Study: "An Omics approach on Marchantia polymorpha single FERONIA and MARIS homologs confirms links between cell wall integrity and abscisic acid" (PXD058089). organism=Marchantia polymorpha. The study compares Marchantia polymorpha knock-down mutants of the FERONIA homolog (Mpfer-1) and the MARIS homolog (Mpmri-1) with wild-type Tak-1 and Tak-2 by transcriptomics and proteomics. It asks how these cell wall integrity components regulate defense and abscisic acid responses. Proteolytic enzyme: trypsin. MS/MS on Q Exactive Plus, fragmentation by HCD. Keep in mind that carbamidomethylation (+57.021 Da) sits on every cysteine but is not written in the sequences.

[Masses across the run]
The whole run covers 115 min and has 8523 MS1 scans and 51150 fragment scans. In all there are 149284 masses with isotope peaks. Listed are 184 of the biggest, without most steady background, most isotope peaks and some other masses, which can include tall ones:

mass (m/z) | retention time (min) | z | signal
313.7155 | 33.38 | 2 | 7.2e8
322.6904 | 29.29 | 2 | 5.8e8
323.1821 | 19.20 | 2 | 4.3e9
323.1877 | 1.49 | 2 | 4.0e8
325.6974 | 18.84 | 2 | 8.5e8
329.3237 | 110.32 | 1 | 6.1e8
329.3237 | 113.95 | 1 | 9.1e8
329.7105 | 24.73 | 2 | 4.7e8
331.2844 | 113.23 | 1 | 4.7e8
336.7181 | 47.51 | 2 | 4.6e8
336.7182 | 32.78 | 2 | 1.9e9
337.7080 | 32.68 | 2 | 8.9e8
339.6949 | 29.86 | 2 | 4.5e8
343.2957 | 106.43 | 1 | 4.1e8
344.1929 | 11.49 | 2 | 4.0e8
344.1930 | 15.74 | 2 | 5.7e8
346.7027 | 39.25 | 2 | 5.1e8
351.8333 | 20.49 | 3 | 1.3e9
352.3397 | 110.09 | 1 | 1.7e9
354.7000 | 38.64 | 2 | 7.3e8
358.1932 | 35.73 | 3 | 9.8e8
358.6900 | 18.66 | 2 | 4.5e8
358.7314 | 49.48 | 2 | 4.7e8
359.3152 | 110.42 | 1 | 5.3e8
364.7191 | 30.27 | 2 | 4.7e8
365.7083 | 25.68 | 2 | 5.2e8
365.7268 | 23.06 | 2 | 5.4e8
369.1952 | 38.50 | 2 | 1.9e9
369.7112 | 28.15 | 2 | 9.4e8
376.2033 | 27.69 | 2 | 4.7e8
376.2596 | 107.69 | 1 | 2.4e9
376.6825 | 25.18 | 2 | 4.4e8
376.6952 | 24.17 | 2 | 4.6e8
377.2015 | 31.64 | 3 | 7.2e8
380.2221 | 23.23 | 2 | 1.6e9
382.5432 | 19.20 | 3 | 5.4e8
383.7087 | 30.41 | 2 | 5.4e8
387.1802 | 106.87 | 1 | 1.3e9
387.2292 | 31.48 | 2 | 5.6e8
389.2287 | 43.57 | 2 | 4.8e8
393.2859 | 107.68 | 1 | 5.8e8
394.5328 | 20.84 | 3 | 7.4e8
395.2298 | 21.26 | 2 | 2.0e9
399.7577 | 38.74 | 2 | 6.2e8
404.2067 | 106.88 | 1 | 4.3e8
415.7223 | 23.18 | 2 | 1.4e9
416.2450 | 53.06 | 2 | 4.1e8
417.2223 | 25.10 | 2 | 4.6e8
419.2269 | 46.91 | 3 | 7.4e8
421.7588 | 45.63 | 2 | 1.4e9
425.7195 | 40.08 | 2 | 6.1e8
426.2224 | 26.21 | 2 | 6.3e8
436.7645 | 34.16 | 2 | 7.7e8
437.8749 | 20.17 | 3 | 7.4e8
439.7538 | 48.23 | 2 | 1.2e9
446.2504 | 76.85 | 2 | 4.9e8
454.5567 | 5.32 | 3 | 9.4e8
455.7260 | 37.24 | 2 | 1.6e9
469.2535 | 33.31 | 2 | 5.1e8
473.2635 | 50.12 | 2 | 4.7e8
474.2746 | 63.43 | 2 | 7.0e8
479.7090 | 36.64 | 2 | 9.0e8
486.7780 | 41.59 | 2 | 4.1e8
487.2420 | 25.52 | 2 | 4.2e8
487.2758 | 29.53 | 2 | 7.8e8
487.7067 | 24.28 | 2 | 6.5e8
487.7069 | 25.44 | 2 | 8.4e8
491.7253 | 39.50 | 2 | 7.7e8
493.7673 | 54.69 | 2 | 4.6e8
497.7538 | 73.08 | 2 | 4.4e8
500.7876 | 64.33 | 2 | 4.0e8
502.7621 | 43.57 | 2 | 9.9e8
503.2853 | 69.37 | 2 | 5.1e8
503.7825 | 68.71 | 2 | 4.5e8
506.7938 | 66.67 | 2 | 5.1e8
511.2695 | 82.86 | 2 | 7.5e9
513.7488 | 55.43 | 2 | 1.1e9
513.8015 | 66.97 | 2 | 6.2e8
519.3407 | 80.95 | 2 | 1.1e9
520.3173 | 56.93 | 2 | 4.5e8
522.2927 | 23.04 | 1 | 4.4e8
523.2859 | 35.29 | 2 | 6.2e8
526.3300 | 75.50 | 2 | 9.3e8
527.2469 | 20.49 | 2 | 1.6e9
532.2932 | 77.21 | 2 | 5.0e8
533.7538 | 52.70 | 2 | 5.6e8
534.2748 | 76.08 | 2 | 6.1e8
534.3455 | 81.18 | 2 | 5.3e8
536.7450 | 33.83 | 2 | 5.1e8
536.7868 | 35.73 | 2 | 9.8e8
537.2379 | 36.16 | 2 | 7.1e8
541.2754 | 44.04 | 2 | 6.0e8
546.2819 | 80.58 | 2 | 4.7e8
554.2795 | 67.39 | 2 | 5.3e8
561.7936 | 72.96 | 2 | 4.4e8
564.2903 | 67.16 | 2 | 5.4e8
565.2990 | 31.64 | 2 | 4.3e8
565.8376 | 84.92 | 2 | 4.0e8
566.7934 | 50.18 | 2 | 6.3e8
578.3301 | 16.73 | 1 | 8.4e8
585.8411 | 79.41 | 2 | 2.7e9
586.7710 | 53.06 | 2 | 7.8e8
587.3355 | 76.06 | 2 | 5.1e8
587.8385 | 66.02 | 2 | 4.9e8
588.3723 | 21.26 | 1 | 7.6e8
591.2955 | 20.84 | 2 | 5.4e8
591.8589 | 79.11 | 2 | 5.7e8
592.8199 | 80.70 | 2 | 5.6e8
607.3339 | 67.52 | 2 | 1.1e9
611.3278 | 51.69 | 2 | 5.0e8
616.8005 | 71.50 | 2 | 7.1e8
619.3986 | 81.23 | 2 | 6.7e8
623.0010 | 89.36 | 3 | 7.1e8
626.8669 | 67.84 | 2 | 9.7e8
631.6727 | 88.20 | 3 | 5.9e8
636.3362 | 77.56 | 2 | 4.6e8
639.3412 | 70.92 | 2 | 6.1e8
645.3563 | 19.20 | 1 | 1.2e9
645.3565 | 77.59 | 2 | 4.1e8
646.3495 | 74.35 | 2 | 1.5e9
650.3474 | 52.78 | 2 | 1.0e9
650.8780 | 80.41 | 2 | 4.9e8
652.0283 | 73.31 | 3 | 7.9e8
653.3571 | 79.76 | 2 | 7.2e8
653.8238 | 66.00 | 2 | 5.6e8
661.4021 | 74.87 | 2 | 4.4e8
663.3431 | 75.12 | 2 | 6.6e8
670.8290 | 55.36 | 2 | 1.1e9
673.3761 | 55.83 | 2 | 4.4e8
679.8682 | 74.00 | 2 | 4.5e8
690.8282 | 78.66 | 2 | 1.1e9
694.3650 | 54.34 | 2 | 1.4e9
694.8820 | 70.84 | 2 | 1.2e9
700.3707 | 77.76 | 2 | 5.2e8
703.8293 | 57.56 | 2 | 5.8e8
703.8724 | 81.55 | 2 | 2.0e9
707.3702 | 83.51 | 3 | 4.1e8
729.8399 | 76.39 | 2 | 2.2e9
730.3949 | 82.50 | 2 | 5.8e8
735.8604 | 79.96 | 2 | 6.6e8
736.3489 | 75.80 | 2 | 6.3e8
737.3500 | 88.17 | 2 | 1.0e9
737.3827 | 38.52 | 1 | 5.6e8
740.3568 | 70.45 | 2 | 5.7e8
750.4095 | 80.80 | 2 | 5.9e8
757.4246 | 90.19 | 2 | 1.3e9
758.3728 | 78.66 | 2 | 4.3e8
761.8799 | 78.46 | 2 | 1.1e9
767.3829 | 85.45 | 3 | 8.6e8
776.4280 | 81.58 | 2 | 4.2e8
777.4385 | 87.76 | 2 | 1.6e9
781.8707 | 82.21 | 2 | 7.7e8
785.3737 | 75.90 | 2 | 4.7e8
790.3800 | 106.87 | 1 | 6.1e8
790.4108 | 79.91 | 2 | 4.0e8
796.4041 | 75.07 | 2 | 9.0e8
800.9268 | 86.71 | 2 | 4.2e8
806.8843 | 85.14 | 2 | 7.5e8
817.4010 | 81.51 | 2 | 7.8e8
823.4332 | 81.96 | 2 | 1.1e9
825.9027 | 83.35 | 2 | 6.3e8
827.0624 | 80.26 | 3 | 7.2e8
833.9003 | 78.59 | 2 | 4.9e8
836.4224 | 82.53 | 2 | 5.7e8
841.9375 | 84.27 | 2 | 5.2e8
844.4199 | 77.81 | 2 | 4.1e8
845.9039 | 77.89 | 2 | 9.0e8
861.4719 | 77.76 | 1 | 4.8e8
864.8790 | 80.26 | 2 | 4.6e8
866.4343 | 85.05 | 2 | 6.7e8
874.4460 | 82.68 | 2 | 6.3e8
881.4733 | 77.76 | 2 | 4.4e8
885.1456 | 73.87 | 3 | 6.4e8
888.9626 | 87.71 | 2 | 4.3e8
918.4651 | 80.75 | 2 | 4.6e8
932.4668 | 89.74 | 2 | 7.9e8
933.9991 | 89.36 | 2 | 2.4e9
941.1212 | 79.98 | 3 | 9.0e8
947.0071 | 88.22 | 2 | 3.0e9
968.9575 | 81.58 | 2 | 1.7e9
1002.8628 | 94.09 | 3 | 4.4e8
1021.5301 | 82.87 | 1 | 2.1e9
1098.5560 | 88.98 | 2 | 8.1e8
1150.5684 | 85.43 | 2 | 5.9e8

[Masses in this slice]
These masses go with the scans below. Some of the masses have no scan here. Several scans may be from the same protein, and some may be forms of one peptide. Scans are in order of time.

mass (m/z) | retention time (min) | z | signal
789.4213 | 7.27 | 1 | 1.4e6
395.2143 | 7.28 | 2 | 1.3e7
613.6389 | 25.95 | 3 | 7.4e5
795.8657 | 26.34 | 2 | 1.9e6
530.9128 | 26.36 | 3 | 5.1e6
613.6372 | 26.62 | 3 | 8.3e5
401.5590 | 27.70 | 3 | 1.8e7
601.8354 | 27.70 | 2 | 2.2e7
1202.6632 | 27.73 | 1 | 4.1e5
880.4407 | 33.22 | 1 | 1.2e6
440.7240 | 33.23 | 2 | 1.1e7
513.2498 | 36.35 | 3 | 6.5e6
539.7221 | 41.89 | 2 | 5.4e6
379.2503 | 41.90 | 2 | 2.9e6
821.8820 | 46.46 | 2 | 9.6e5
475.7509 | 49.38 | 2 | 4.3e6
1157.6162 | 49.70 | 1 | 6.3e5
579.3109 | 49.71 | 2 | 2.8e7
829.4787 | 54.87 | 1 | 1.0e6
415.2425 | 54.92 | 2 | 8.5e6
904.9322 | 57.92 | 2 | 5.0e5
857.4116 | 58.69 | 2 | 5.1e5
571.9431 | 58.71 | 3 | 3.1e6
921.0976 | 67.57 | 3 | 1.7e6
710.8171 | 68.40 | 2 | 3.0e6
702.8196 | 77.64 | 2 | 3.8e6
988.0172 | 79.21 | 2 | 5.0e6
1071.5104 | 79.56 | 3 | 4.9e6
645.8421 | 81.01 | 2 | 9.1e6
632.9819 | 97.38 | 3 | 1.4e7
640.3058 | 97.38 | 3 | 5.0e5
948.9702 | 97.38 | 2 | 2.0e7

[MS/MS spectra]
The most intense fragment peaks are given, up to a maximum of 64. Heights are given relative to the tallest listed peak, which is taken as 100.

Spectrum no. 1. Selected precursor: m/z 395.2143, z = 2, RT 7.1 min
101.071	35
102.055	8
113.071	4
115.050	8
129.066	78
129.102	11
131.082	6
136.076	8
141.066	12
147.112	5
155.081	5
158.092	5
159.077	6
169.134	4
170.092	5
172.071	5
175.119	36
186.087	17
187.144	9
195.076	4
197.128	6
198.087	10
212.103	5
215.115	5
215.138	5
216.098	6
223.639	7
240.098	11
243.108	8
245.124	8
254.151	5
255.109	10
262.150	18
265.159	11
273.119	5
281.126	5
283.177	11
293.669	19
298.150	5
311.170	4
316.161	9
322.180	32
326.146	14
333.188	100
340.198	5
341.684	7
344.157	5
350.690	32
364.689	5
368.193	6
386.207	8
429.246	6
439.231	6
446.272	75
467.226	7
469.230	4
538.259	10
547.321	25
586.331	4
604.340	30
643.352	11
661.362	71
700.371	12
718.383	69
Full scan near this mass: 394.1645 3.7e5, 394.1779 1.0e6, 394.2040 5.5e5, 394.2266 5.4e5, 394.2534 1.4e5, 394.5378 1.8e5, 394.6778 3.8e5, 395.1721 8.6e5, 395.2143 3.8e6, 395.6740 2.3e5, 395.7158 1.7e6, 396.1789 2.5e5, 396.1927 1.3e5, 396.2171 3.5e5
Peak identities: y3+ at 333.188, b2+ at 129.066, y4+ at 446.272, y7+ at 661.362, y8+ at 718.383, y1+ at 175.119, a2+ at 101.071, y8-H2O++ at 350.690, y7-H2O++ at 322.180, y6+ at 604.340, y5+ at 547.321, y6-H2O++ at 293.669, y2+ at 262.150, b3+ at 186.087, b5-H2O+ at 326.146, y8-H2O+ at 700.371, internal-GT-H2O at 141.066, y5-H2O++ at 265.159, y7-H2O+ at 643.352, internal-GGT-H2O at 198.087, internal-TI-CO at 187.144, y3-NH3+ at 316.161, y2-NH3+ at 245.124, b4+ at 243.108, internal-GG at 115.050, p-H2O++ at 386.207, y4++ at 223.639, internal-GT at 159.077, internal-TI-H2O at 197.128, b6-H2O+ at 439.231, internal-GT-CO at 131.082, y4-NH3+ at 429.246, internal-GGT at 216.098, internal-GGGT at 273.119, internal-TI at 215.138, internal-GGG at 172.071, a3+ at 158.092, b5+ at 344.157, a4+ at 215.115, y6-H2O+ at 586.331
First choice: AGGGTIASR, 99%
Protein: K Homology domain-containing protein (AXG93_392s1400, A0A176WRQ4)

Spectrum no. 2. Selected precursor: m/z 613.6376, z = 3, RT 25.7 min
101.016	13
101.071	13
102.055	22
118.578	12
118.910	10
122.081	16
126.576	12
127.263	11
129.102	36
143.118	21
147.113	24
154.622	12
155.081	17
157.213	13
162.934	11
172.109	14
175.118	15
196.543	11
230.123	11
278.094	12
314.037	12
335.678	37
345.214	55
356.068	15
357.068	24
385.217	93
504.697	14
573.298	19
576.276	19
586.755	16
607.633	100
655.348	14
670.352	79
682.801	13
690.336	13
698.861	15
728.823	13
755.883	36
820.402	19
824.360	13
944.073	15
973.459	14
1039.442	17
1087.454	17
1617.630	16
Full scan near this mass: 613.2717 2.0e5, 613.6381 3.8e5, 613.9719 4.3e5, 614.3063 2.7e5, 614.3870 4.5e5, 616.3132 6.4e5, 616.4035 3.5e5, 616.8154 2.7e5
Peak identities: p-H2O+++ at 607.633, y7+ at 670.352, y7++ at 335.678, y15++ at 755.883, y1-H2O+ at 129.102, y1+ at 147.113, E immonium at 102.055, y16++ at 820.402, y6+ at 573.298, b11-H2O++ at 576.276, b10-NH3+ at 1039.442, y14++ at 698.861, a2+ at 172.109, y13++ at 655.348, a1+ at 101.071
First choice: QAENSSRPEGLPPSQGGK, 90%
Protein: Arf-GAP domain-containing protein (AXG93_411s1150, A0A176VFM5)

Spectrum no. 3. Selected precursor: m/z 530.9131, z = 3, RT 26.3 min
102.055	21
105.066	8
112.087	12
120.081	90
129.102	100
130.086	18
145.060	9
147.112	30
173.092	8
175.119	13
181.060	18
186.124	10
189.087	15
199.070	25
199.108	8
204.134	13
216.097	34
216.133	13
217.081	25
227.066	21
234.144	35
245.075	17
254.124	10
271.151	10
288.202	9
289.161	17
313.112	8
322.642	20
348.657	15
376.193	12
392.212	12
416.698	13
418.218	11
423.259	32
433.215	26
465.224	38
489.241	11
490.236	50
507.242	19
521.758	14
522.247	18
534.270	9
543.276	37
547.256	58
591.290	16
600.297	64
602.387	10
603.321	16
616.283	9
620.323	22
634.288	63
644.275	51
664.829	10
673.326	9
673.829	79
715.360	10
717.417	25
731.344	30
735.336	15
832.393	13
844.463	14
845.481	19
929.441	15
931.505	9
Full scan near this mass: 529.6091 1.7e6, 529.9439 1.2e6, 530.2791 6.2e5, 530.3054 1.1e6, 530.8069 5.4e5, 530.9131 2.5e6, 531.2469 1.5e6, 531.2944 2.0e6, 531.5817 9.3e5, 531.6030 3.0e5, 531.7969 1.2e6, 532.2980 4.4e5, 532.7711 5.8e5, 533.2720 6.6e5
Peak identities: F immonium at 120.081, y14++ at 673.829, y13++ at 600.297, y8+ at 634.288, y7+ at 547.256, b5-H2O+ at 644.275, y6+ at 490.236, y11++ at 465.224, y12++ at 543.276, y15++ at 731.344, y5+ at 433.215, a2+ at 217.081, a1+ at 102.055, b2-H2O+ at 227.066, b5-H2O++ at 322.642, y3+ at 289.161, b2+ at 245.075, y13-H2O++ at 591.290, y11+ at 929.441, y9+ at 735.336, internal-TS at 189.087, y10+ at 832.393, y1+ at 175.119, y10++ at 416.698, R-NH3 immonium at 112.087, y4+ at 376.193, internal-FNR at 418.218, y14-H2O++ at 664.829, y3-H2O+ at 271.151, y8-H2O+ at 616.283, y12-H2O++ at 534.270, internal-SG at 145.060, internal-PT at 199.108
First choice: EDFNRPPTSGGGSGGR, 99%
Protein: Arf-GAP domain-containing protein (AXG93_411s1150, A0A176VFM5)

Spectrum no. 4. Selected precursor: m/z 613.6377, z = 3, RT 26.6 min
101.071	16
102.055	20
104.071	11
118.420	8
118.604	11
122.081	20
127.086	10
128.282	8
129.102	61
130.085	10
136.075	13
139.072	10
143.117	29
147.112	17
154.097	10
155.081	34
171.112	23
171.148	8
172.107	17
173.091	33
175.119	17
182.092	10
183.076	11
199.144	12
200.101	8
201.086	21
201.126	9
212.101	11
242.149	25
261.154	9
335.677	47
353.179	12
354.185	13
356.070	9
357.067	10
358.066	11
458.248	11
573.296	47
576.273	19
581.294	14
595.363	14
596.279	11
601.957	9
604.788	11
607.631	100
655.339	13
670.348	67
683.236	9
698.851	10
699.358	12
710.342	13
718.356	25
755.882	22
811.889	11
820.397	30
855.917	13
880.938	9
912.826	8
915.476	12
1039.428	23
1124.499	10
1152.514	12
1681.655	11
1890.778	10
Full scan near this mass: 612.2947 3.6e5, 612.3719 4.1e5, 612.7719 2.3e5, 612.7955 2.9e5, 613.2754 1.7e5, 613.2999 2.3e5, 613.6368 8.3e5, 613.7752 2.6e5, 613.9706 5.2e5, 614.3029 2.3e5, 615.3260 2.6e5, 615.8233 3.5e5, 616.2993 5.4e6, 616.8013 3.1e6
The same precursor as scan 2. The peaks in common include scan 2's y1+, y6+, y7+, y7++, y13++, y14++, y15++ and y16++.
Peak identities: p-H2O+++ at 607.631, y7+ at 670.348, y1-H2O+ at 129.102, y6+ at 573.296, y7++ at 335.677, internal-AE-CO at 173.091, y16++ at 820.397, internal-GL-CO at 143.117, b10-NH3+ at 1039.428, internal-GL at 171.112, y15++ at 755.882, internal-AE at 201.086, E immonium at 102.055, b11-H2O++ at 576.273, y1+ at 147.112, a2+ at 172.107, a1+ at 101.071, y13++ at 655.339, y17++ at 855.917, y14++ isotope at 699.358, b11-NH3+ at 1152.514, y16-NH3++ at 811.889, b2-NH3+ at 183.076, y14++ at 698.851, y1-NH3+ at 130.085, b2-H2O+ at 182.092, y3+ at 261.154, b2+ at 200.101
First choice: QAENSSRPEGLPPSQGGK, 99%
Protein: Arf-GAP domain-containing protein (AXG93_411s1150, A0A176VFM5)

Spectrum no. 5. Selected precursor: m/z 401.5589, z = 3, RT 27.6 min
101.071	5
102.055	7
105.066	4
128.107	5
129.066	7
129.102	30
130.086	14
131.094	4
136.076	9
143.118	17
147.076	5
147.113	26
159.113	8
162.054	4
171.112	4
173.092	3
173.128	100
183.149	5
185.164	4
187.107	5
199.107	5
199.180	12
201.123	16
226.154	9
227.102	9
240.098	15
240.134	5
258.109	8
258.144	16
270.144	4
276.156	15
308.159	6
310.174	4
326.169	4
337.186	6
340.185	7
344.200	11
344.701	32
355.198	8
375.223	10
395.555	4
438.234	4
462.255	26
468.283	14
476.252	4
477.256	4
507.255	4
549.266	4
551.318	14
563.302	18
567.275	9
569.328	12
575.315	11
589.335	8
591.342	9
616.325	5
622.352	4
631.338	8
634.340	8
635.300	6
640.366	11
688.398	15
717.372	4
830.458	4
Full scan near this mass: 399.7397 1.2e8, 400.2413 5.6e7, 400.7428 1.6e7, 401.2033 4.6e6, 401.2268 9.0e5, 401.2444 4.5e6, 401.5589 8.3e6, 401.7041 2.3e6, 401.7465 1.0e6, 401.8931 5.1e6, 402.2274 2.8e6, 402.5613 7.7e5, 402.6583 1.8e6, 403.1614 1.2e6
Peak identities: y6++ at 344.701, y1-H2O+ at 129.102, y1+ at 147.113, b3+ at 258.144, y2+ at 276.156, y1-NH3+ at 130.086, y3+ at 375.223, a2+ at 159.113, E immonium at 102.055, b2+ at 187.107, b3-H2O+ at 240.134, p-H2O+++ at 395.555
First choice: VSASGIVVDVEK, 99%
Protein: Integrase catalytic domain-containing protein (AXG93_1609s1000, A0A176W2R8)

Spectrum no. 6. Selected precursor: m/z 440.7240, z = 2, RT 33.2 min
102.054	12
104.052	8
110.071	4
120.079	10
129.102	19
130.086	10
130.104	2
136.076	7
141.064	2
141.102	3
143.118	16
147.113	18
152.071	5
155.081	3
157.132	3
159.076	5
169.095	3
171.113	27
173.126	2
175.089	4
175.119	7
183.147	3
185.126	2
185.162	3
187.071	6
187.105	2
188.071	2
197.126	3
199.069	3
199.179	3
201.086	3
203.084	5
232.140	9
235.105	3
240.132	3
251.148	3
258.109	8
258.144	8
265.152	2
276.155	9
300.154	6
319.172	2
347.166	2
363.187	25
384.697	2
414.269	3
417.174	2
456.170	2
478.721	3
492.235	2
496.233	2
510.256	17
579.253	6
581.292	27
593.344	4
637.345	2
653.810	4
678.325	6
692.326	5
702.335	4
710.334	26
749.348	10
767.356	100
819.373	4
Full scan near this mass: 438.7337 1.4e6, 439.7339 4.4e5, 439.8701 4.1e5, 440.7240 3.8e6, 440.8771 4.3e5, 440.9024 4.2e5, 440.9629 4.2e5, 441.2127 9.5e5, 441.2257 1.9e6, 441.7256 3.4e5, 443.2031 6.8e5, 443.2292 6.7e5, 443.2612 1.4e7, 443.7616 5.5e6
Peak identities: y7+ at 767.356, b2+ at 171.113, y5+ at 581.292, y6+ at 710.334, y3+ at 363.187, y1-H2O+ at 129.102, y1+ at 147.113, y4+ at 510.256, a2+ at 143.118, E immonium at 102.054, y7-H2O+ at 749.348, y1-NH3+ at 130.086, F immonium at 120.079, y2+ at 276.155, internal-GEA at 258.109, y2-H2O+ at 258.144, b3+ at 300.154, internal-GE at 187.071, internal-GE-CO at 159.076, y6-H2O+ at 692.326, internal-EA at 201.086, internal-FS at 235.105, y1-H2O+ isotope at 130.104
First choice: LGEAFSEK, 99%
Protein: Acyl-coenzyme A oxidase (AXG93_1154s1820, A0A176WTU5)

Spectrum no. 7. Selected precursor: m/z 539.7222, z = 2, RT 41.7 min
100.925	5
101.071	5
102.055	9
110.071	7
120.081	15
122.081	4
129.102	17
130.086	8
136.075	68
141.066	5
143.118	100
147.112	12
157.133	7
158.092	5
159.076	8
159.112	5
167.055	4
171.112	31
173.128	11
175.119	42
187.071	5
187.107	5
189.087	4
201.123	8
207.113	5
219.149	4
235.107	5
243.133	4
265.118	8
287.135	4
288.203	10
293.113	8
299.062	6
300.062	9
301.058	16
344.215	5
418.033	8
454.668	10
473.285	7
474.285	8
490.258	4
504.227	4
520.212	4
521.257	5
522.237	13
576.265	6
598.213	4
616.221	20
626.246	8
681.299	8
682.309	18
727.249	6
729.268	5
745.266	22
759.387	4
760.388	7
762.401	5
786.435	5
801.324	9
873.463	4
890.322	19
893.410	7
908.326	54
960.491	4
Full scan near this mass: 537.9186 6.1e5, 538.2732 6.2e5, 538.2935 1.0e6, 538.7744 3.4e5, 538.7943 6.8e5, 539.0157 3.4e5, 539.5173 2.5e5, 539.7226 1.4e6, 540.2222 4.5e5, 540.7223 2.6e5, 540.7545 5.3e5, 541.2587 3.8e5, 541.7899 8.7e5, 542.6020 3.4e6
Peak identities: no assignments
First choice: not identified

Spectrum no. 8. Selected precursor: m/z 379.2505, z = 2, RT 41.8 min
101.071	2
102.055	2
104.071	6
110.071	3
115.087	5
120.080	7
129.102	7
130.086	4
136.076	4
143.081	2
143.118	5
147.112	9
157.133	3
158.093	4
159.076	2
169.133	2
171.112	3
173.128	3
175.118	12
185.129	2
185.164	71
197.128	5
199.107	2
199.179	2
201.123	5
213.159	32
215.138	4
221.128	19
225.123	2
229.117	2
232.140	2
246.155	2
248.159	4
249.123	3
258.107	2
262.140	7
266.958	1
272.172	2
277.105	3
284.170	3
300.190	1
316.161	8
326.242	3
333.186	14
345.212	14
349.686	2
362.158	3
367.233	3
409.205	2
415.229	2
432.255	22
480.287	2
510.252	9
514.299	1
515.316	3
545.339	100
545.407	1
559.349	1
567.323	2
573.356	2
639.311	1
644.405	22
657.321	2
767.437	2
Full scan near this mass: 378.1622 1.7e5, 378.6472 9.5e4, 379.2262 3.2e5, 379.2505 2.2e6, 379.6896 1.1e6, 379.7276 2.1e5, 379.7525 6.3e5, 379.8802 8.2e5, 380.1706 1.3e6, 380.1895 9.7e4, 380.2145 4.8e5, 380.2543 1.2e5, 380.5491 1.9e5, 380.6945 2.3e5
Peak identities: y5+ at 545.339, a2+ at 185.164, b2+ at 213.159, y4+ at 432.255, y6+ at 644.405, y3+ at 333.186, y1+ at 175.118, y3-NH3+ at 316.161, y1-NH3+ at 158.093, b3+ at 326.242, y2+ at 246.155, internal-SA at 159.076, y4-NH3+ at 415.229, internal-LVS at 300.190
First choice: IVLVSAR, 99%
Protein: K Homology domain-containing protein (AXG93_392s1400, A0A176WRQ4)

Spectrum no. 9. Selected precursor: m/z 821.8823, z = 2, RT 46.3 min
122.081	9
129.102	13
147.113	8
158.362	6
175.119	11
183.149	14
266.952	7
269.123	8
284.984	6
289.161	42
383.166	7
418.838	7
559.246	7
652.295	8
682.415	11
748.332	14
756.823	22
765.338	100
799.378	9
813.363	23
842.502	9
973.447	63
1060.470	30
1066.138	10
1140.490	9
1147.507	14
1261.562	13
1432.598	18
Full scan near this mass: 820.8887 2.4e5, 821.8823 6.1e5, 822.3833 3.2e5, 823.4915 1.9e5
Peak identities: y14++ at 765.338, y8+ at 973.447, y2+ at 289.161, y9+ at 1060.470, p-NH3++ at 813.363, y14-NH3++ at 756.823, y13+ at 1432.598, a2+ at 183.149, y10+ at 1147.507, y6+ at 748.332, y11+ at 1261.562, y1+ at 175.119, internal-PGN at 269.123, b7-H2O+ at 652.295, internal-PGNN at 383.166
First choice: LPGNNSSPQGTWDNR, 99%
Protein: Uncharacterized protein (MARPO_4350s0001, A0A2R6VX91)

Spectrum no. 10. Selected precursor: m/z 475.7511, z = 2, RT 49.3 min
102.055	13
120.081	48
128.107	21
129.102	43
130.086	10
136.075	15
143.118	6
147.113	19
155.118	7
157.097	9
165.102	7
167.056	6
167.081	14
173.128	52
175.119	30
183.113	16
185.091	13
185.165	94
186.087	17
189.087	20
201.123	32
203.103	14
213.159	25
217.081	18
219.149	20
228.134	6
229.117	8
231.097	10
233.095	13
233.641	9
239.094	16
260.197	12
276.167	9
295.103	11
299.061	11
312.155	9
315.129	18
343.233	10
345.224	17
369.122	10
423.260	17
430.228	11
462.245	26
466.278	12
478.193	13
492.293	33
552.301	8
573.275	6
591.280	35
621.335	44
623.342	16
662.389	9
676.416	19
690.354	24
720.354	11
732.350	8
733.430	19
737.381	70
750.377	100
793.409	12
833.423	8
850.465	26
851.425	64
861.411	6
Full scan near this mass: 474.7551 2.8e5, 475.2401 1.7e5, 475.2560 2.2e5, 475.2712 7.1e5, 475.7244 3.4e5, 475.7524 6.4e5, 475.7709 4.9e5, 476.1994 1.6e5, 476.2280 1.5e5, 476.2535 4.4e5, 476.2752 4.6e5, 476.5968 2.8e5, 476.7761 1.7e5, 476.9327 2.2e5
Peak identities: y6+ at 750.377, y7+ at 851.425, a2+ at 173.128, F immonium at 120.081, y5+ at 621.335, y4+ at 492.293, b2+ at 201.123, y1+ at 175.119, y3+ at 345.224, b2-H2O+ at 183.113, E immonium at 102.055, b3-H2O+ at 312.155
First choice: VTEEFGIR, 99%
Protein: Acyl-coenzyme A oxidase (AXG93_1154s1820, A0A176WTU5)
Probable co-eluting peptide: VLNAEYLK (2+, m/z 475.27): y1+ at 147.113, b2+ at 213.159, y2+ at 260.197, y3+ at 423.260, y4+ at 552.301, y5+ at 623.342, y6+ at 737.381, y7+ at 850.465

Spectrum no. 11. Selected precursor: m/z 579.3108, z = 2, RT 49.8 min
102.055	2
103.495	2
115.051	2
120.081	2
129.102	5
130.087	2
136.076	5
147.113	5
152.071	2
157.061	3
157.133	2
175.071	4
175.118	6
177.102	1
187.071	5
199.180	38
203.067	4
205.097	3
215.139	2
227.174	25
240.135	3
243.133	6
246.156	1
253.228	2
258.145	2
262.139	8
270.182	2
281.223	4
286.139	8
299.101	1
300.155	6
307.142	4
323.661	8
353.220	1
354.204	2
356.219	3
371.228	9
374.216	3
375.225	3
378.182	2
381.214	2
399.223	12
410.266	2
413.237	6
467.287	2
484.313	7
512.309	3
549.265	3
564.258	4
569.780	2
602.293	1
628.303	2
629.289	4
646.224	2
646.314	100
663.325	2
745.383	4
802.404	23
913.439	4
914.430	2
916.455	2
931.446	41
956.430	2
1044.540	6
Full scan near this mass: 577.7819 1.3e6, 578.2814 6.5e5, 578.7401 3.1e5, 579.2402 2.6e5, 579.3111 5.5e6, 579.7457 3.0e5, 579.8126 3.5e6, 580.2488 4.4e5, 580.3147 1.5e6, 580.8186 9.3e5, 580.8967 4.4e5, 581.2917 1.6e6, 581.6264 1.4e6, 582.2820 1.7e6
Peak identities: y6+ at 646.314, y9+ at 931.446, a2+ at 199.180, b2+ at 227.174, y8+ at 802.404, internal-LEGV at 399.223, internal-EGV at 286.139, y6++ at 323.661, a5+ at 484.313, y1+ at 175.118, y10+ at 1044.540, internal-LE at 243.133, b4+ at 413.237, internal-LEG at 300.155, internal-EG at 187.071, y6-NH3+ at 629.289, y9-H2O+ at 913.439, y7+ at 745.383, y5+ at 549.265, b3+ at 356.219, b5+ at 512.309, y6-H2O+ at 628.303, internal-LE-CO at 215.139, y9-NH3+ at 914.430, E immonium at 102.055
First choice: ILEGVPGTSER, 99%
Protein: K Homology domain-containing protein (AXG93_392s1400, A0A176WRQ4)

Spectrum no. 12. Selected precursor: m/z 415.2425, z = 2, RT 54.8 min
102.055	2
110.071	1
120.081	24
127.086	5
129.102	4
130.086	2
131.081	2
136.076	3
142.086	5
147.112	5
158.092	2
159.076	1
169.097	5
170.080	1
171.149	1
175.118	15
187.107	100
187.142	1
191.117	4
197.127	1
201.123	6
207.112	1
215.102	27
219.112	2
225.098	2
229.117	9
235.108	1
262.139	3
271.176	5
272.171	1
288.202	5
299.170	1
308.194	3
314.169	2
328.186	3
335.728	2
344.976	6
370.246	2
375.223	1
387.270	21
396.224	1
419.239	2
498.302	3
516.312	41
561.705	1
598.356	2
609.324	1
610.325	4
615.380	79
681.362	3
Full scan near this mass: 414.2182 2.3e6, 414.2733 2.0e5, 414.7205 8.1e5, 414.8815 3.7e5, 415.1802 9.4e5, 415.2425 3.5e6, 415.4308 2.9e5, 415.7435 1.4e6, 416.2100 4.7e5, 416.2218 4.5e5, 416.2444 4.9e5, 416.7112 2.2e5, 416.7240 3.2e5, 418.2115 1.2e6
Peak identities: a2+ at 187.107, y5+ at 615.380, y4+ at 516.312, b2+ at 215.102, y3+ at 387.270, y1+ at 175.118, internal-VE at 229.117, internal-VE-CO at 201.123, y2-NH3+ at 271.176, y2+ at 288.202, y4-H2O+ at 498.302, internal-VVE at 328.186, y5++ at 308.194, b3+ at 314.169, y1-NH3+ at 158.092, y3-NH3+ at 370.246, E immonium at 102.055, y5-NH3+ at 598.356
First choice: DVVEVLR, 99%
Protein: hexokinase (AXG93_4134s1080, A0A176VHS6)

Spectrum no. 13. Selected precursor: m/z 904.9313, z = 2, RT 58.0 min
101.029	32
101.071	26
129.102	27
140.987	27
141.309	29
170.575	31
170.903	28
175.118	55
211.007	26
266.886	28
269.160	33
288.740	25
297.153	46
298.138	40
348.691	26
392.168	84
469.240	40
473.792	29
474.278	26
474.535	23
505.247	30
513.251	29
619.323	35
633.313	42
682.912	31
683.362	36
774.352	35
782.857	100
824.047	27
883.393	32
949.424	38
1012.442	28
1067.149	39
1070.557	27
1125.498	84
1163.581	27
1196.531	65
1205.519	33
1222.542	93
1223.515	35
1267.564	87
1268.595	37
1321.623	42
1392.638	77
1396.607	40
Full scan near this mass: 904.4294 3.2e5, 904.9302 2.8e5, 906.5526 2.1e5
Peak identities: y14++ at 782.857, y11+ at 1267.564, y3+ at 392.168, y9+ at 1125.498, y10+ at 1196.531, y1+ at 175.118, y5+ at 633.313, internal-PAE at 298.138, y12+ at 1396.607, y14-NH3++ at 774.352, y7+ at 883.393, y4+ at 505.247, b11+ at 1012.442, a2+ at 129.102, Q immonium at 101.071
First choice: GVSPAEAANQSYQLGCR selected as M+1, 90%
Protein: Acyl-coenzyme A oxidase (AXG93_1154s1820, A0A176WTU5)

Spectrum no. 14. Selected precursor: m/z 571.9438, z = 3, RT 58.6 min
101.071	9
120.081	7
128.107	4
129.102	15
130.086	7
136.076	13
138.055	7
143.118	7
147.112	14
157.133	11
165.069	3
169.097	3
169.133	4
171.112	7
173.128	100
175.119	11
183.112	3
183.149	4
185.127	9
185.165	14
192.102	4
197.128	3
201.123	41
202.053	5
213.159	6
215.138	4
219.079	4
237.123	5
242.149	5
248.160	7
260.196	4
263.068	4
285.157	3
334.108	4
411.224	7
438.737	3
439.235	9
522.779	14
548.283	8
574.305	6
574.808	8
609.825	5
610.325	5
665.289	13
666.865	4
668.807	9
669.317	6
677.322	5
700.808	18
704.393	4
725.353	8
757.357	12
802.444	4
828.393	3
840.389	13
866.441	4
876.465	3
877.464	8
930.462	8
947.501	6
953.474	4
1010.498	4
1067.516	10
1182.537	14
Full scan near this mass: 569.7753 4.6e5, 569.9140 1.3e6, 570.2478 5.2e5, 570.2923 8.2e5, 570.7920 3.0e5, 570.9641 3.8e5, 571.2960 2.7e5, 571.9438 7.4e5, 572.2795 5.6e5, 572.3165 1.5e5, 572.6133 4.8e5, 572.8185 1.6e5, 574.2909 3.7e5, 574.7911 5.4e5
Peak identities: a2+ at 173.128, b2+ at 201.123, y12++ at 700.808, y1-H2O+ at 129.102, internal-VI-CO at 185.165, y10+ at 1182.537, y1+ at 147.112, Y immonium at 136.076, y6+ at 840.389, y11++ at 665.289, y13++ at 757.357, internal-IA-CO at 157.133, y9+ at 1067.516, internal-IA at 185.127, y12-CH4SO++ at 668.807, y13-CH4SO++ at 725.353, y4+ at 548.283, y2+ at 248.160, y3+ at 411.224, internal-GL at 171.112, y1-NH3+ at 130.086, internal-GL-CO at 143.118, internal-VI at 213.159, y5+ at 677.322, y8+ at 1010.498, y7+ at 953.474, internal-AM[Oxidation] at 219.079, internal-M[Oxidation]D at 263.068, internal-AM[Oxidation]D at 334.108, b2-H2O+ at 183.112
First choice: TVIAM[Oxidation]DGGLYEHYTK, 99%
Protein: hexokinase (AXG93_4134s1080, A0A176VHS6)

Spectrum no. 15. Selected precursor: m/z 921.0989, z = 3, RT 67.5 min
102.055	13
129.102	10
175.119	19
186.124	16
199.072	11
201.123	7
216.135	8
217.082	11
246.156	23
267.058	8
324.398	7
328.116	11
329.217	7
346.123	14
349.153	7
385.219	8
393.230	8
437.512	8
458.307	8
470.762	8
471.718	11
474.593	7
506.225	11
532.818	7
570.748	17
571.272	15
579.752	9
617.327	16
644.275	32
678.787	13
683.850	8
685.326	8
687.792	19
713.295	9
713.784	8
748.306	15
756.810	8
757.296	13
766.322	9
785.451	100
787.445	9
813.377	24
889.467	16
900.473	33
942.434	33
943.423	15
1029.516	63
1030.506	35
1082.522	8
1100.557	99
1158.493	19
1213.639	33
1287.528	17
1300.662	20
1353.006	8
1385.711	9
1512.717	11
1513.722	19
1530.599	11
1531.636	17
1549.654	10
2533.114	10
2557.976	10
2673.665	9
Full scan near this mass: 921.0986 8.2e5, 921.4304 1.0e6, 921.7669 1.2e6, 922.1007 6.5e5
Peak identities: y7+ at 785.451, y10+ at 1100.557, y9+ at 1029.516, y8+ at 900.473, b9+ at 942.434, y11+ at 1213.639, b12++ at 644.275, b8+ at 813.377, y2+ at 246.156, y12+ at 1300.662, y1+ at 175.119, b13++ at 687.792, b11+ at 1158.493, b11-H2O++ at 570.748, b15-NH3+ at 1531.636, b12+ at 1287.528, internal-ESE at 346.123, E immonium at 102.055, b13-H2O++ at 678.787, b9++ at 471.718, b10-H2O++ at 506.225, internal-ES-H2O at 199.072, internal-ESE-H2O at 328.116, internal-ES at 217.082, b15-NH3++ at 766.322, b11++ at 579.752, y7++ at 393.230, b3+ at 385.219, b7+ at 685.326, y4+ at 458.307, internal-SI at 201.123
First choice: RVEADGGQESEESSSIAEDPTEVIAR, 99%
Protein: Biogenesis of lysosome-related organelles complex 1 subunit 7 (Mp_4g09530, A0AAF6B848)

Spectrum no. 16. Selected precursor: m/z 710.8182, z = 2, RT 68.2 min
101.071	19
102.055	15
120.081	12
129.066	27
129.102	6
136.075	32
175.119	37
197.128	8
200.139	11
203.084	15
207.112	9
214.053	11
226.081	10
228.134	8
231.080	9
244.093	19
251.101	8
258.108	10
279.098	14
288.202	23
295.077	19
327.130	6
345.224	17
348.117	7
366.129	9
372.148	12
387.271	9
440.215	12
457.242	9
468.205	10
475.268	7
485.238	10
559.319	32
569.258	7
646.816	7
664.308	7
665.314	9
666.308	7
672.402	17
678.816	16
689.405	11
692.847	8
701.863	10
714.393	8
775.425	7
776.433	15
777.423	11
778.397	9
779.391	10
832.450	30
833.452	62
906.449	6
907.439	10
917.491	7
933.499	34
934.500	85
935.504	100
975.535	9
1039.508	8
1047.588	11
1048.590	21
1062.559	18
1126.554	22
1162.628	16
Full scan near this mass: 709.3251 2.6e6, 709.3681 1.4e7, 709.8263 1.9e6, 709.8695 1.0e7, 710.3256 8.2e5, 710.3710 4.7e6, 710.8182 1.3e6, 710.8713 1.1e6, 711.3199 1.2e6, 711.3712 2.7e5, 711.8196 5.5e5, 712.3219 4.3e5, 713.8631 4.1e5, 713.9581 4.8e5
Peak identities: y1+ at 175.119, y5+ at 559.319, Y immonium at 136.075, y10+ at 1126.554, b2+ at 295.077, y10-CH4SO+ at 1062.559, y6+ at 672.402, p-CH4SO++ at 678.816, y3+ at 387.271
First choice: MM[Dioxidation]SGM[Oxidation]YLGDLVR, 50%; M[Dioxidation]MSGM[Oxidation]YLGDLVR, 40%
Protein: hexokinase (AXG93_4134s1080, A0A176VHS6)

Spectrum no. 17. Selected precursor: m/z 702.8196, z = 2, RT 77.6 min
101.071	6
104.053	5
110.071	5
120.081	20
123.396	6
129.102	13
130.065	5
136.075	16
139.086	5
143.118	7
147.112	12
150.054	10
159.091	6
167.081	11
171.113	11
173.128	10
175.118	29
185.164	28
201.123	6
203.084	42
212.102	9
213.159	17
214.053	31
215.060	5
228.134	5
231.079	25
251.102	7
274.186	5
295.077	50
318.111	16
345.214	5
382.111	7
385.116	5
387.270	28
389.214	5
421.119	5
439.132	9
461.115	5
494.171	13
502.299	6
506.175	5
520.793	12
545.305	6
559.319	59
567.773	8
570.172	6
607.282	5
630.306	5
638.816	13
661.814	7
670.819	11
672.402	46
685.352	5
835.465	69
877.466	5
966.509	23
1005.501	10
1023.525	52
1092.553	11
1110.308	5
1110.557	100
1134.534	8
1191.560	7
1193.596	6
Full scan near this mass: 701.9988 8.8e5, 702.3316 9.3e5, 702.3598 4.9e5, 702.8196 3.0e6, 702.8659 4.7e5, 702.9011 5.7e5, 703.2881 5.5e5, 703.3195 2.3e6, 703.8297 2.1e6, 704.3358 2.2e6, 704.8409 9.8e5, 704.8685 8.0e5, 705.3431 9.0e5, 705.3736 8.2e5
Peak identities: y10+ at 1110.557, y7+ at 835.465, y5+ at 559.319, y9+ at 1023.525, b2+ at 295.077, y6+ at 672.402, y1+ at 175.118, internal-LV-CO at 185.164, y3+ at 387.270, b2-CH4SO+ at 231.079, y8+ at 966.509, internal-LV at 213.159, Y immonium at 136.075, b3-CH4SO+ at 318.111, p-CH4SO++ at 670.819, internal-LG at 171.113, y10-H2O+ at 1092.553, b4+ at 439.132, internal-LG-CO at 143.118, b3+ at 382.111, y4+ at 502.299, b5+ at 570.172, y11-CH4SO+ at 1193.596, y2+ at 274.186, b4-H2O+ at 421.119, b5-CH4SO+ at 506.175, M immonium at 104.053
First choice: M[Oxidation]M[Oxidation]SGMYLGDLVR, 99%
Protein: hexokinase (AXG93_4134s1080, A0A176VHS6)

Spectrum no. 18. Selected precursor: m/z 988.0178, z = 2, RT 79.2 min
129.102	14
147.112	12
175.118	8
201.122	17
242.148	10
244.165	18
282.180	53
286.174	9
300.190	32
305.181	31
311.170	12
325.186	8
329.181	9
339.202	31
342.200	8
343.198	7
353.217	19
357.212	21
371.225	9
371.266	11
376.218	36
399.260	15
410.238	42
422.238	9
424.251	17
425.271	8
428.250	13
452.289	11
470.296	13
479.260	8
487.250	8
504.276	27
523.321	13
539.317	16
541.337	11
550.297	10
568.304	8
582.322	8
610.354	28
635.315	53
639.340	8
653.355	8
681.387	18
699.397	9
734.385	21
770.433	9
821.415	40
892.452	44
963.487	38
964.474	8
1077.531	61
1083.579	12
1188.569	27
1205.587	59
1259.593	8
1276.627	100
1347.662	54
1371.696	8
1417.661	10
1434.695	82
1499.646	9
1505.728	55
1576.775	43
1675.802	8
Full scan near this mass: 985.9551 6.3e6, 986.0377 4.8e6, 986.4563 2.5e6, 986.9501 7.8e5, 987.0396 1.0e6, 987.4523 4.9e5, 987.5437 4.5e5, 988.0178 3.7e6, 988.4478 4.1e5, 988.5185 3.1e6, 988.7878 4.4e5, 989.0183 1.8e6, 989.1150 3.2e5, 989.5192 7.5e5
Peak identities: y13+ at 1276.627, y15+ at 1434.695, y11+ at 1077.531, y12+ at 1205.587, y16+ at 1505.728, y14+ at 1347.662, y6+ at 635.315, b3-H2O+ at 282.180, y9+ at 892.452, y17+ at 1576.775, y8+ at 821.415, y10+ at 963.487, y4+ at 376.218, b3+ at 300.190, y3+ at 305.181, b7-H2O+ at 610.354, y5+ at 504.276, y12-NH3+ at 1188.569, y7+ at 734.385, internal-SVVA at 357.212, b8-H2O+ at 681.387, b2+ at 201.122, b4+ at 399.260, y1-H2O+ at 129.102, b5+ at 470.296, b6-H2O+ at 523.321, y1+ at 147.112, b12+ at 1083.579, a4+ at 371.266, b6+ at 541.337, b5-H2O+ at 452.289, y15-NH3+ at 1417.661, internal-VAA at 242.148, internal-SVV at 286.174, b9+ at 770.433, internal-VAAS at 329.181, b8+ at 699.397, y13-NH3+ at 1259.593, y5-NH3+ at 487.250
First choice: LSVVAASAAQNAASVMQAGTK, 99%
Protein: Arf-GAP domain-containing protein (AXG93_411s1150, A0A176VFM5)

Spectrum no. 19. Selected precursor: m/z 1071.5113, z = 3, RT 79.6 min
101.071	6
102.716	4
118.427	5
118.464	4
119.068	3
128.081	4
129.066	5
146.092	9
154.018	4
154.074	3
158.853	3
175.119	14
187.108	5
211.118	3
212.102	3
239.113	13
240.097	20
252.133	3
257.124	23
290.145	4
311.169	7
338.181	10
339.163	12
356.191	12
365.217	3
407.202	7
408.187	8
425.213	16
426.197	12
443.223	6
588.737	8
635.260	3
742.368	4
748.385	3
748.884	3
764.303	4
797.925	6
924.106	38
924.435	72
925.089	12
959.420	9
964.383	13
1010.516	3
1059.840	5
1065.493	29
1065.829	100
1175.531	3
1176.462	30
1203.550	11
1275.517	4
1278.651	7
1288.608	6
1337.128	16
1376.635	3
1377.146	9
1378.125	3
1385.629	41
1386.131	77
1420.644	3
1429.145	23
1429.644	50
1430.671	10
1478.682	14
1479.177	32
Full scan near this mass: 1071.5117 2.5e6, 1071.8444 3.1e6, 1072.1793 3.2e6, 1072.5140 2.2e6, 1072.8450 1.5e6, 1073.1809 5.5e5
Peak identities: p-NH3+++ at 1065.829, y27++ isotope at 1479.177, y10+ at 1176.462, p-H2O+++ at 1065.493, b2+ at 257.124, b2-NH3+ at 240.097, y24++ at 1337.128, b4-H2O+ at 425.213, y1+ at 175.119, y27++ at 1478.682, y8+ at 964.383, b2-H2O+ at 239.113, b4-NH3+ at 426.197, b3-NH3+ at 339.163, b3+ at 356.191, y21++ at 1203.550, b3-H2O+ at 338.181, y17++ at 959.420, y25-NH3++ at 1377.146, y10++ at 588.737, b12-NH3+ at 1278.651, a1+ at 101.071, y23++ at 1288.608, b4+ at 443.223, internal-VS at 187.108, y6+ at 764.303, y2+ at 290.145, y11+ at 1275.517, y5+ at 635.260, y26-NH3++ at 1420.644, internal-PPG at 252.133, internal-PPGL at 365.217, y25-H2O++ at 1376.635, b19-NH3++ at 1010.516
First choice: QQVSPPGLGQFRPPPSTYVPDAEESEEDR, 99%
Protein: Uncharacterized protein (MARPO_4350s0001, A0A2R6VX91)

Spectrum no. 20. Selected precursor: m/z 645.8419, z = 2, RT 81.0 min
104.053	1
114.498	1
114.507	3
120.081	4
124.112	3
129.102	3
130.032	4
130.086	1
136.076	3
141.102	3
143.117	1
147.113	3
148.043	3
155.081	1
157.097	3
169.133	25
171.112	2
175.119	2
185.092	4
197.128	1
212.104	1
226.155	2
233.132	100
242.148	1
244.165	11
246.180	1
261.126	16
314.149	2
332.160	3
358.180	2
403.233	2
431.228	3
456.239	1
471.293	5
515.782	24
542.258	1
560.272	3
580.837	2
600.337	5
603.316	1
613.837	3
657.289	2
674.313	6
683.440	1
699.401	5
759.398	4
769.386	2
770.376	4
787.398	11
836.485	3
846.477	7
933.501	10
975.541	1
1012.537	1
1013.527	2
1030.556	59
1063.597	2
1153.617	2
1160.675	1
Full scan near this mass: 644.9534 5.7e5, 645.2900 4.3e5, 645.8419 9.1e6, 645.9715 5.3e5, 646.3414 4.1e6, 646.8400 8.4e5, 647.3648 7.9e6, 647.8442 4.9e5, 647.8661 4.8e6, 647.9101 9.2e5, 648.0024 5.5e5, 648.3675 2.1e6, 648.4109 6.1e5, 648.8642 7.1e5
Peak identities: a2+ at 233.132, y9+ at 1030.556, y9++ at 515.782, b2+ at 261.126, y2+ at 244.165, y8+ at 933.501, y7+ at 846.477, internal-PSFVEN at 674.313, y6+ at 699.401, y5+ at 600.337, y4+ at 471.293, internal-PS at 185.092, F immonium at 120.081, internal-PS-CO at 157.097, internal-PSF at 332.160, internal-PSFVE at 560.272, y1+ at 147.113, internal-PSFV at 431.228, y1-H2O+ at 129.102, y9-NH3+ at 1013.527, internal-PSF-H2O at 314.149, b3+ at 358.180, y2-H2O+ at 226.155, b2-CH4SO+ at 197.128, y9-H2O+ at 1012.537, y1-NH3+ at 130.086, M immonium at 104.053
First choice: M[Oxidation]LPSFVENLPK, 99%
Protein: hexokinase (AXG93_4134s1080, A0A176VHS6)

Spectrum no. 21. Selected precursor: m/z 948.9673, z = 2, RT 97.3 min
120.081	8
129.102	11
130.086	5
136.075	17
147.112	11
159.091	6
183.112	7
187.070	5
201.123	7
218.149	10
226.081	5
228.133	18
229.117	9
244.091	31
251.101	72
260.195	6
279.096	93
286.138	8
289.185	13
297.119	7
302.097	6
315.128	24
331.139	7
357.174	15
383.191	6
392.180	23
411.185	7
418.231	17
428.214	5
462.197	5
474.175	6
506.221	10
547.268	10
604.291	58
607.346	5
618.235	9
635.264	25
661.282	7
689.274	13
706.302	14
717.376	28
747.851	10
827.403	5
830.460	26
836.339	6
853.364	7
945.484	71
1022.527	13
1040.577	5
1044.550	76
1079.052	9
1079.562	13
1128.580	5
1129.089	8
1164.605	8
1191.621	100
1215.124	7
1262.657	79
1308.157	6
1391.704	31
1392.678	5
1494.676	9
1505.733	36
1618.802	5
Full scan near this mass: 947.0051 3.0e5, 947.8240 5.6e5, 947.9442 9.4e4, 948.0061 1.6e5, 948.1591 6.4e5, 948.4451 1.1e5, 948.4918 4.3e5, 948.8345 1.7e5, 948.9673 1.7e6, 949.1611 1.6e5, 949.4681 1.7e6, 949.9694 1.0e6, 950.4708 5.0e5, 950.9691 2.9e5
Peak identities: y11+ at 1191.621, b2+ at 279.096, y12+ at 1262.657, y10+ at 1044.550, a2+ at 251.101, y9+ at 945.484, y6+ at 604.291, y14+ at 1505.733, internal-NE at 244.091, y13+ at 1391.704, y7+ at 717.376, y8+ at 830.460, b5+ at 635.264, internal-NEA at 315.128, b3+ at 392.180, internal-LN at 228.133, Y immonium at 136.075, y4+ at 418.231, internal-LNE at 357.174, b6+ at 706.302, b6-NH3+ at 689.274, y3+ at 289.185, y1+ at 147.112, y1-H2O+ at 129.102, b4+ at 506.221, y5+ at 547.268, y2+ at 218.149, internal-DL at 229.117, b5-NH3+ at 618.235, F immonium at 120.081, y2-NH3+ at 201.123, internal-NEA-H2O at 297.119, b7+ at 853.364, b7-NH3+ at 836.339, internal-NE-H2O at 226.081, y1-NH3+ at 130.086, internal-GE at 187.070, internal-NEAF at 462.197, internal-LNEA at 428.214
First choice: DYLNEAFVDLLGEEAAK, 99%
Protein: hexokinase (AXG93_4134s1080, A0A176VHS6)

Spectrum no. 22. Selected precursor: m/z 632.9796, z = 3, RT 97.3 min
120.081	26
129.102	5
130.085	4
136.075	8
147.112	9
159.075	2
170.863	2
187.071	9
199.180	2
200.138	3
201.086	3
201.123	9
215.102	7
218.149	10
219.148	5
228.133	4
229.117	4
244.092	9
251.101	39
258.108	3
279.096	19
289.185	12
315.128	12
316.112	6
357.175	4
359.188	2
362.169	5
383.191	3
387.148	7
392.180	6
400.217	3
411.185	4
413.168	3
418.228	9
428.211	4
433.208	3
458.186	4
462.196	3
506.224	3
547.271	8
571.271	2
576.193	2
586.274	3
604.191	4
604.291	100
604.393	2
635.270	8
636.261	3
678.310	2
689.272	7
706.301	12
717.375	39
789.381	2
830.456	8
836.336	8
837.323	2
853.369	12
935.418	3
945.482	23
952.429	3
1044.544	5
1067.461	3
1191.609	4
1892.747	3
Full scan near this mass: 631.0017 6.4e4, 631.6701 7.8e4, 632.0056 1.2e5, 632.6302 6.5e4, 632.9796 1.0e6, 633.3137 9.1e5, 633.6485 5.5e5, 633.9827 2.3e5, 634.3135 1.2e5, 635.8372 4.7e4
The same neutral mass as scan 21, at another charge and at about the same time. The peaks in common include scan 21's y4+, y5+, y6+, y7+, y8+, y9+, y10+ and y11+.
Peak identities: y6+ at 604.291, a2+ at 251.101, y7+ at 717.375, F immonium at 120.081, y9+ at 945.482, b2+ at 279.096, b6+ at 706.301, internal-NEA at 315.128, y3+ at 289.185, b7+ at 853.369, y2+ at 218.149, y1+ at 147.112, y4+ at 418.228, internal-GE at 187.071, internal-NE at 244.092, y2-NH3+ at 201.123, y8+ at 830.456, b5+ at 635.270, Y immonium at 136.075, y5+ at 547.271, b7-NH3+ at 836.336, b6-NH3+ at 689.272, internal-VD at 215.102, internal-GEEA at 387.148, internal-GEE at 316.112, b3+ at 392.180, y1-H2O+ at 129.102, y10+ at 1044.544, internal-FVD at 362.169, y1-NH3+ at 130.085, internal-DL at 229.117, internal-LNE at 357.175, internal-LNEA at 428.211, internal-LN at 228.133, y11+ at 1191.609, internal-EA at 201.086, b8+ at 952.429, b9+ at 1067.461, y2-H2O+ at 200.138, b4+ at 506.224, y4-H2O+ at 400.217, y6-H2O+ at 586.274, internal-NEAF at 462.196, b8-NH3+ at 935.418, internal-AFVD at 433.208, y7++ at 359.188, internal-GE-CO at 159.075, a6+ at 678.310
First choice: DYLNEAFVDLLGEEAAK, 99%
Protein: hexokinase (AXG93_4134s1080, A0A176VHS6)

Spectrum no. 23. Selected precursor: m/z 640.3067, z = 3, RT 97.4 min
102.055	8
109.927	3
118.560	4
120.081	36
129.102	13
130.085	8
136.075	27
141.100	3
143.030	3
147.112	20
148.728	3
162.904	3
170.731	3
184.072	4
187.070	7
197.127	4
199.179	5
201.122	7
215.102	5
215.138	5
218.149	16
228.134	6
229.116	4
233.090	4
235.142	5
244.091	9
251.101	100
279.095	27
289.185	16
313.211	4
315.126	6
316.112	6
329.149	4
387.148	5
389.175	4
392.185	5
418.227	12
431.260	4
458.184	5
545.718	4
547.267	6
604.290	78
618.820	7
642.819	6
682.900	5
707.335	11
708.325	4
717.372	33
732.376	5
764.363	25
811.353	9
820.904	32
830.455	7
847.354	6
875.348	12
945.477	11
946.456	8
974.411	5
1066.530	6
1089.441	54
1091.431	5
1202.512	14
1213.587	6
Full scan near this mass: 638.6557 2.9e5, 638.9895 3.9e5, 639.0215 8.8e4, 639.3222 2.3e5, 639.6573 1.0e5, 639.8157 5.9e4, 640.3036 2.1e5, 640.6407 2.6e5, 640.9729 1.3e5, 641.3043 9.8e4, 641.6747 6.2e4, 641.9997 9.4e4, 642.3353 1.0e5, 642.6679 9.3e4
Peak identities: no assignments
First choice: no peptide assigned

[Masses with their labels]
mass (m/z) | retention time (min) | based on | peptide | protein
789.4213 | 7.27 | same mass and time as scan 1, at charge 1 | AGGGTIASR | K Homology domain-containing protein (A0A176WRQ4)
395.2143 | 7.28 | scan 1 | AGGGTIASR | K Homology domain-containing protein (A0A176WRQ4)
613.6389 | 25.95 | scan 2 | QAENSSRPEGLPPSQGGK | Arf-GAP domain-containing protein (A0A176VFM5)
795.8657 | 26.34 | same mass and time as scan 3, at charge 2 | EDFNRPPTSGGGSGGR | Arf-GAP domain-containing protein (A0A176VFM5)
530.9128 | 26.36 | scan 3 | EDFNRPPTSGGGSGGR | Arf-GAP domain-containing protein (A0A176VFM5)
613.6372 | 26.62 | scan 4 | QAENSSRPEGLPPSQGGK | Arf-GAP domain-containing protein (A0A176VFM5)
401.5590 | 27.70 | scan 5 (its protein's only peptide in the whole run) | VSASGIVVDVEK | Integrase catalytic domain-containing protein (A0A176W2R8) (rests on one peptide)
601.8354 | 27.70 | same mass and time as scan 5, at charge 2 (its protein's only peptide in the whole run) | VSASGIVVDVEK | Integrase catalytic domain-containing protein (A0A176W2R8) (rests on one peptide)
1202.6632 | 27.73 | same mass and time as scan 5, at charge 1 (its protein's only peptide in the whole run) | VSASGIVVDVEK | Integrase catalytic domain-containing protein (A0A176W2R8) (rests on one peptide)
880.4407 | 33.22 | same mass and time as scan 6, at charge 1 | LGEAFSEK | Acyl-coenzyme A oxidase (A0A176WTU5)
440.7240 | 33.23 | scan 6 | LGEAFSEK | Acyl-coenzyme A oxidase (A0A176WTU5)
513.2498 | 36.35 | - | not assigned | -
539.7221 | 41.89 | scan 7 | not assigned | -
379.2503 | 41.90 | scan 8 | IVLVSAR | K Homology domain-containing protein (A0A176WRQ4)
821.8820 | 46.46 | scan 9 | LPGNNSSPQGTWDNR | Uncharacterized protein (A0A2R6VX91)
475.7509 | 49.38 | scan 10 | VTEEFGIR | Acyl-coenzyme A oxidase (A0A176WTU5)
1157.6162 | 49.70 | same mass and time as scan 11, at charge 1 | ILEGVPGTSER | K Homology domain-containing protein (A0A176WRQ4)
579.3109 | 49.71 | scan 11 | ILEGVPGTSER | K Homology domain-containing protein (A0A176WRQ4)
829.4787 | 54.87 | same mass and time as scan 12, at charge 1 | DVVEVLR | hexokinase (A0A176VHS6)
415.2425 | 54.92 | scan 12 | DVVEVLR | hexokinase (A0A176VHS6)
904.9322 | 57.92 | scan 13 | GVSPAEAANQSYQLGCR selected as M+1 | Acyl-coenzyme A oxidase (A0A176WTU5)
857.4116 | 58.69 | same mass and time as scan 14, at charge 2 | TVIAM[Oxidation]DGGLYEHYTK | hexokinase (A0A176VHS6)
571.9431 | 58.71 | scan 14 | TVIAM[Oxidation]DGGLYEHYTK | hexokinase (A0A176VHS6)
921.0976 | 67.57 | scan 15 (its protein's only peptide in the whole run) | RVEADGGQESEESSSIAEDPTEVIAR | Biogenesis of lysosome-related organelles complex 1 subunit 7 (A0AAF6B848) (rests on one peptide)
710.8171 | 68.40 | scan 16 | MM[Dioxidation]SGM[Oxidation]YLGDLVR (site uncertain) | hexokinase (A0A176VHS6)
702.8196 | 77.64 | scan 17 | M[Oxidation]M[Oxidation]SGMYLGDLVR | hexokinase (A0A176VHS6)
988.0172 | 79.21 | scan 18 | LSVVAASAAQNAASVMQAGTK | Arf-GAP domain-containing protein (A0A176VFM5)
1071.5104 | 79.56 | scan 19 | QQVSPPGLGQFRPPPSTYVPDAEESEEDR | Uncharacterized protein (A0A2R6VX91)
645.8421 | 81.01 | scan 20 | M[Oxidation]LPSFVENLPK | hexokinase (A0A176VHS6)
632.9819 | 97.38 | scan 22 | DYLNEAFVDLLGEEAAK | hexokinase (A0A176VHS6)
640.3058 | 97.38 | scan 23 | not assigned | -
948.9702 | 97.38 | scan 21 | DYLNEAFVDLLGEEAAK | hexokinase (A0A176VHS6)

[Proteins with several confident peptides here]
- Scans 1, 8 and 11: 3 peptides of K Homology domain-containing protein (AXG93_392s1400, A0A176WRQ4). These scans cover residues 109-126 and 164-172 of its 480 residues.
- Scans 2, 3, 4 and 18: 3 peptides of Arf-GAP domain-containing protein (AXG93_411s1150, A0A176VFM5). These scans cover residues 131-146, 232-249 and 288-308 of its 522 residues.
- Scans 6, 10 and 13: 3 peptides of Acyl-coenzyme A oxidase (AXG93_1154s1820, A0A176WTU5). These scans cover residues 178-185 and 554-578 of its 678 residues.
- Scans 9 and 19: 2 peptides of Uncharacterized protein (MARPO_4350s0001, A0A2R6VX91). These scans cover residues 63-77 and 79-107 of its 246 residues.
- Scans 12, 14, 16, 17, 20, 21 and 22: 5 peptides of hexokinase (AXG93_4134s1080, A0A176VHS6). These scans cover residues 128-138, 253-259, 364-375, 481-495 and 498-514 of its 776 residues.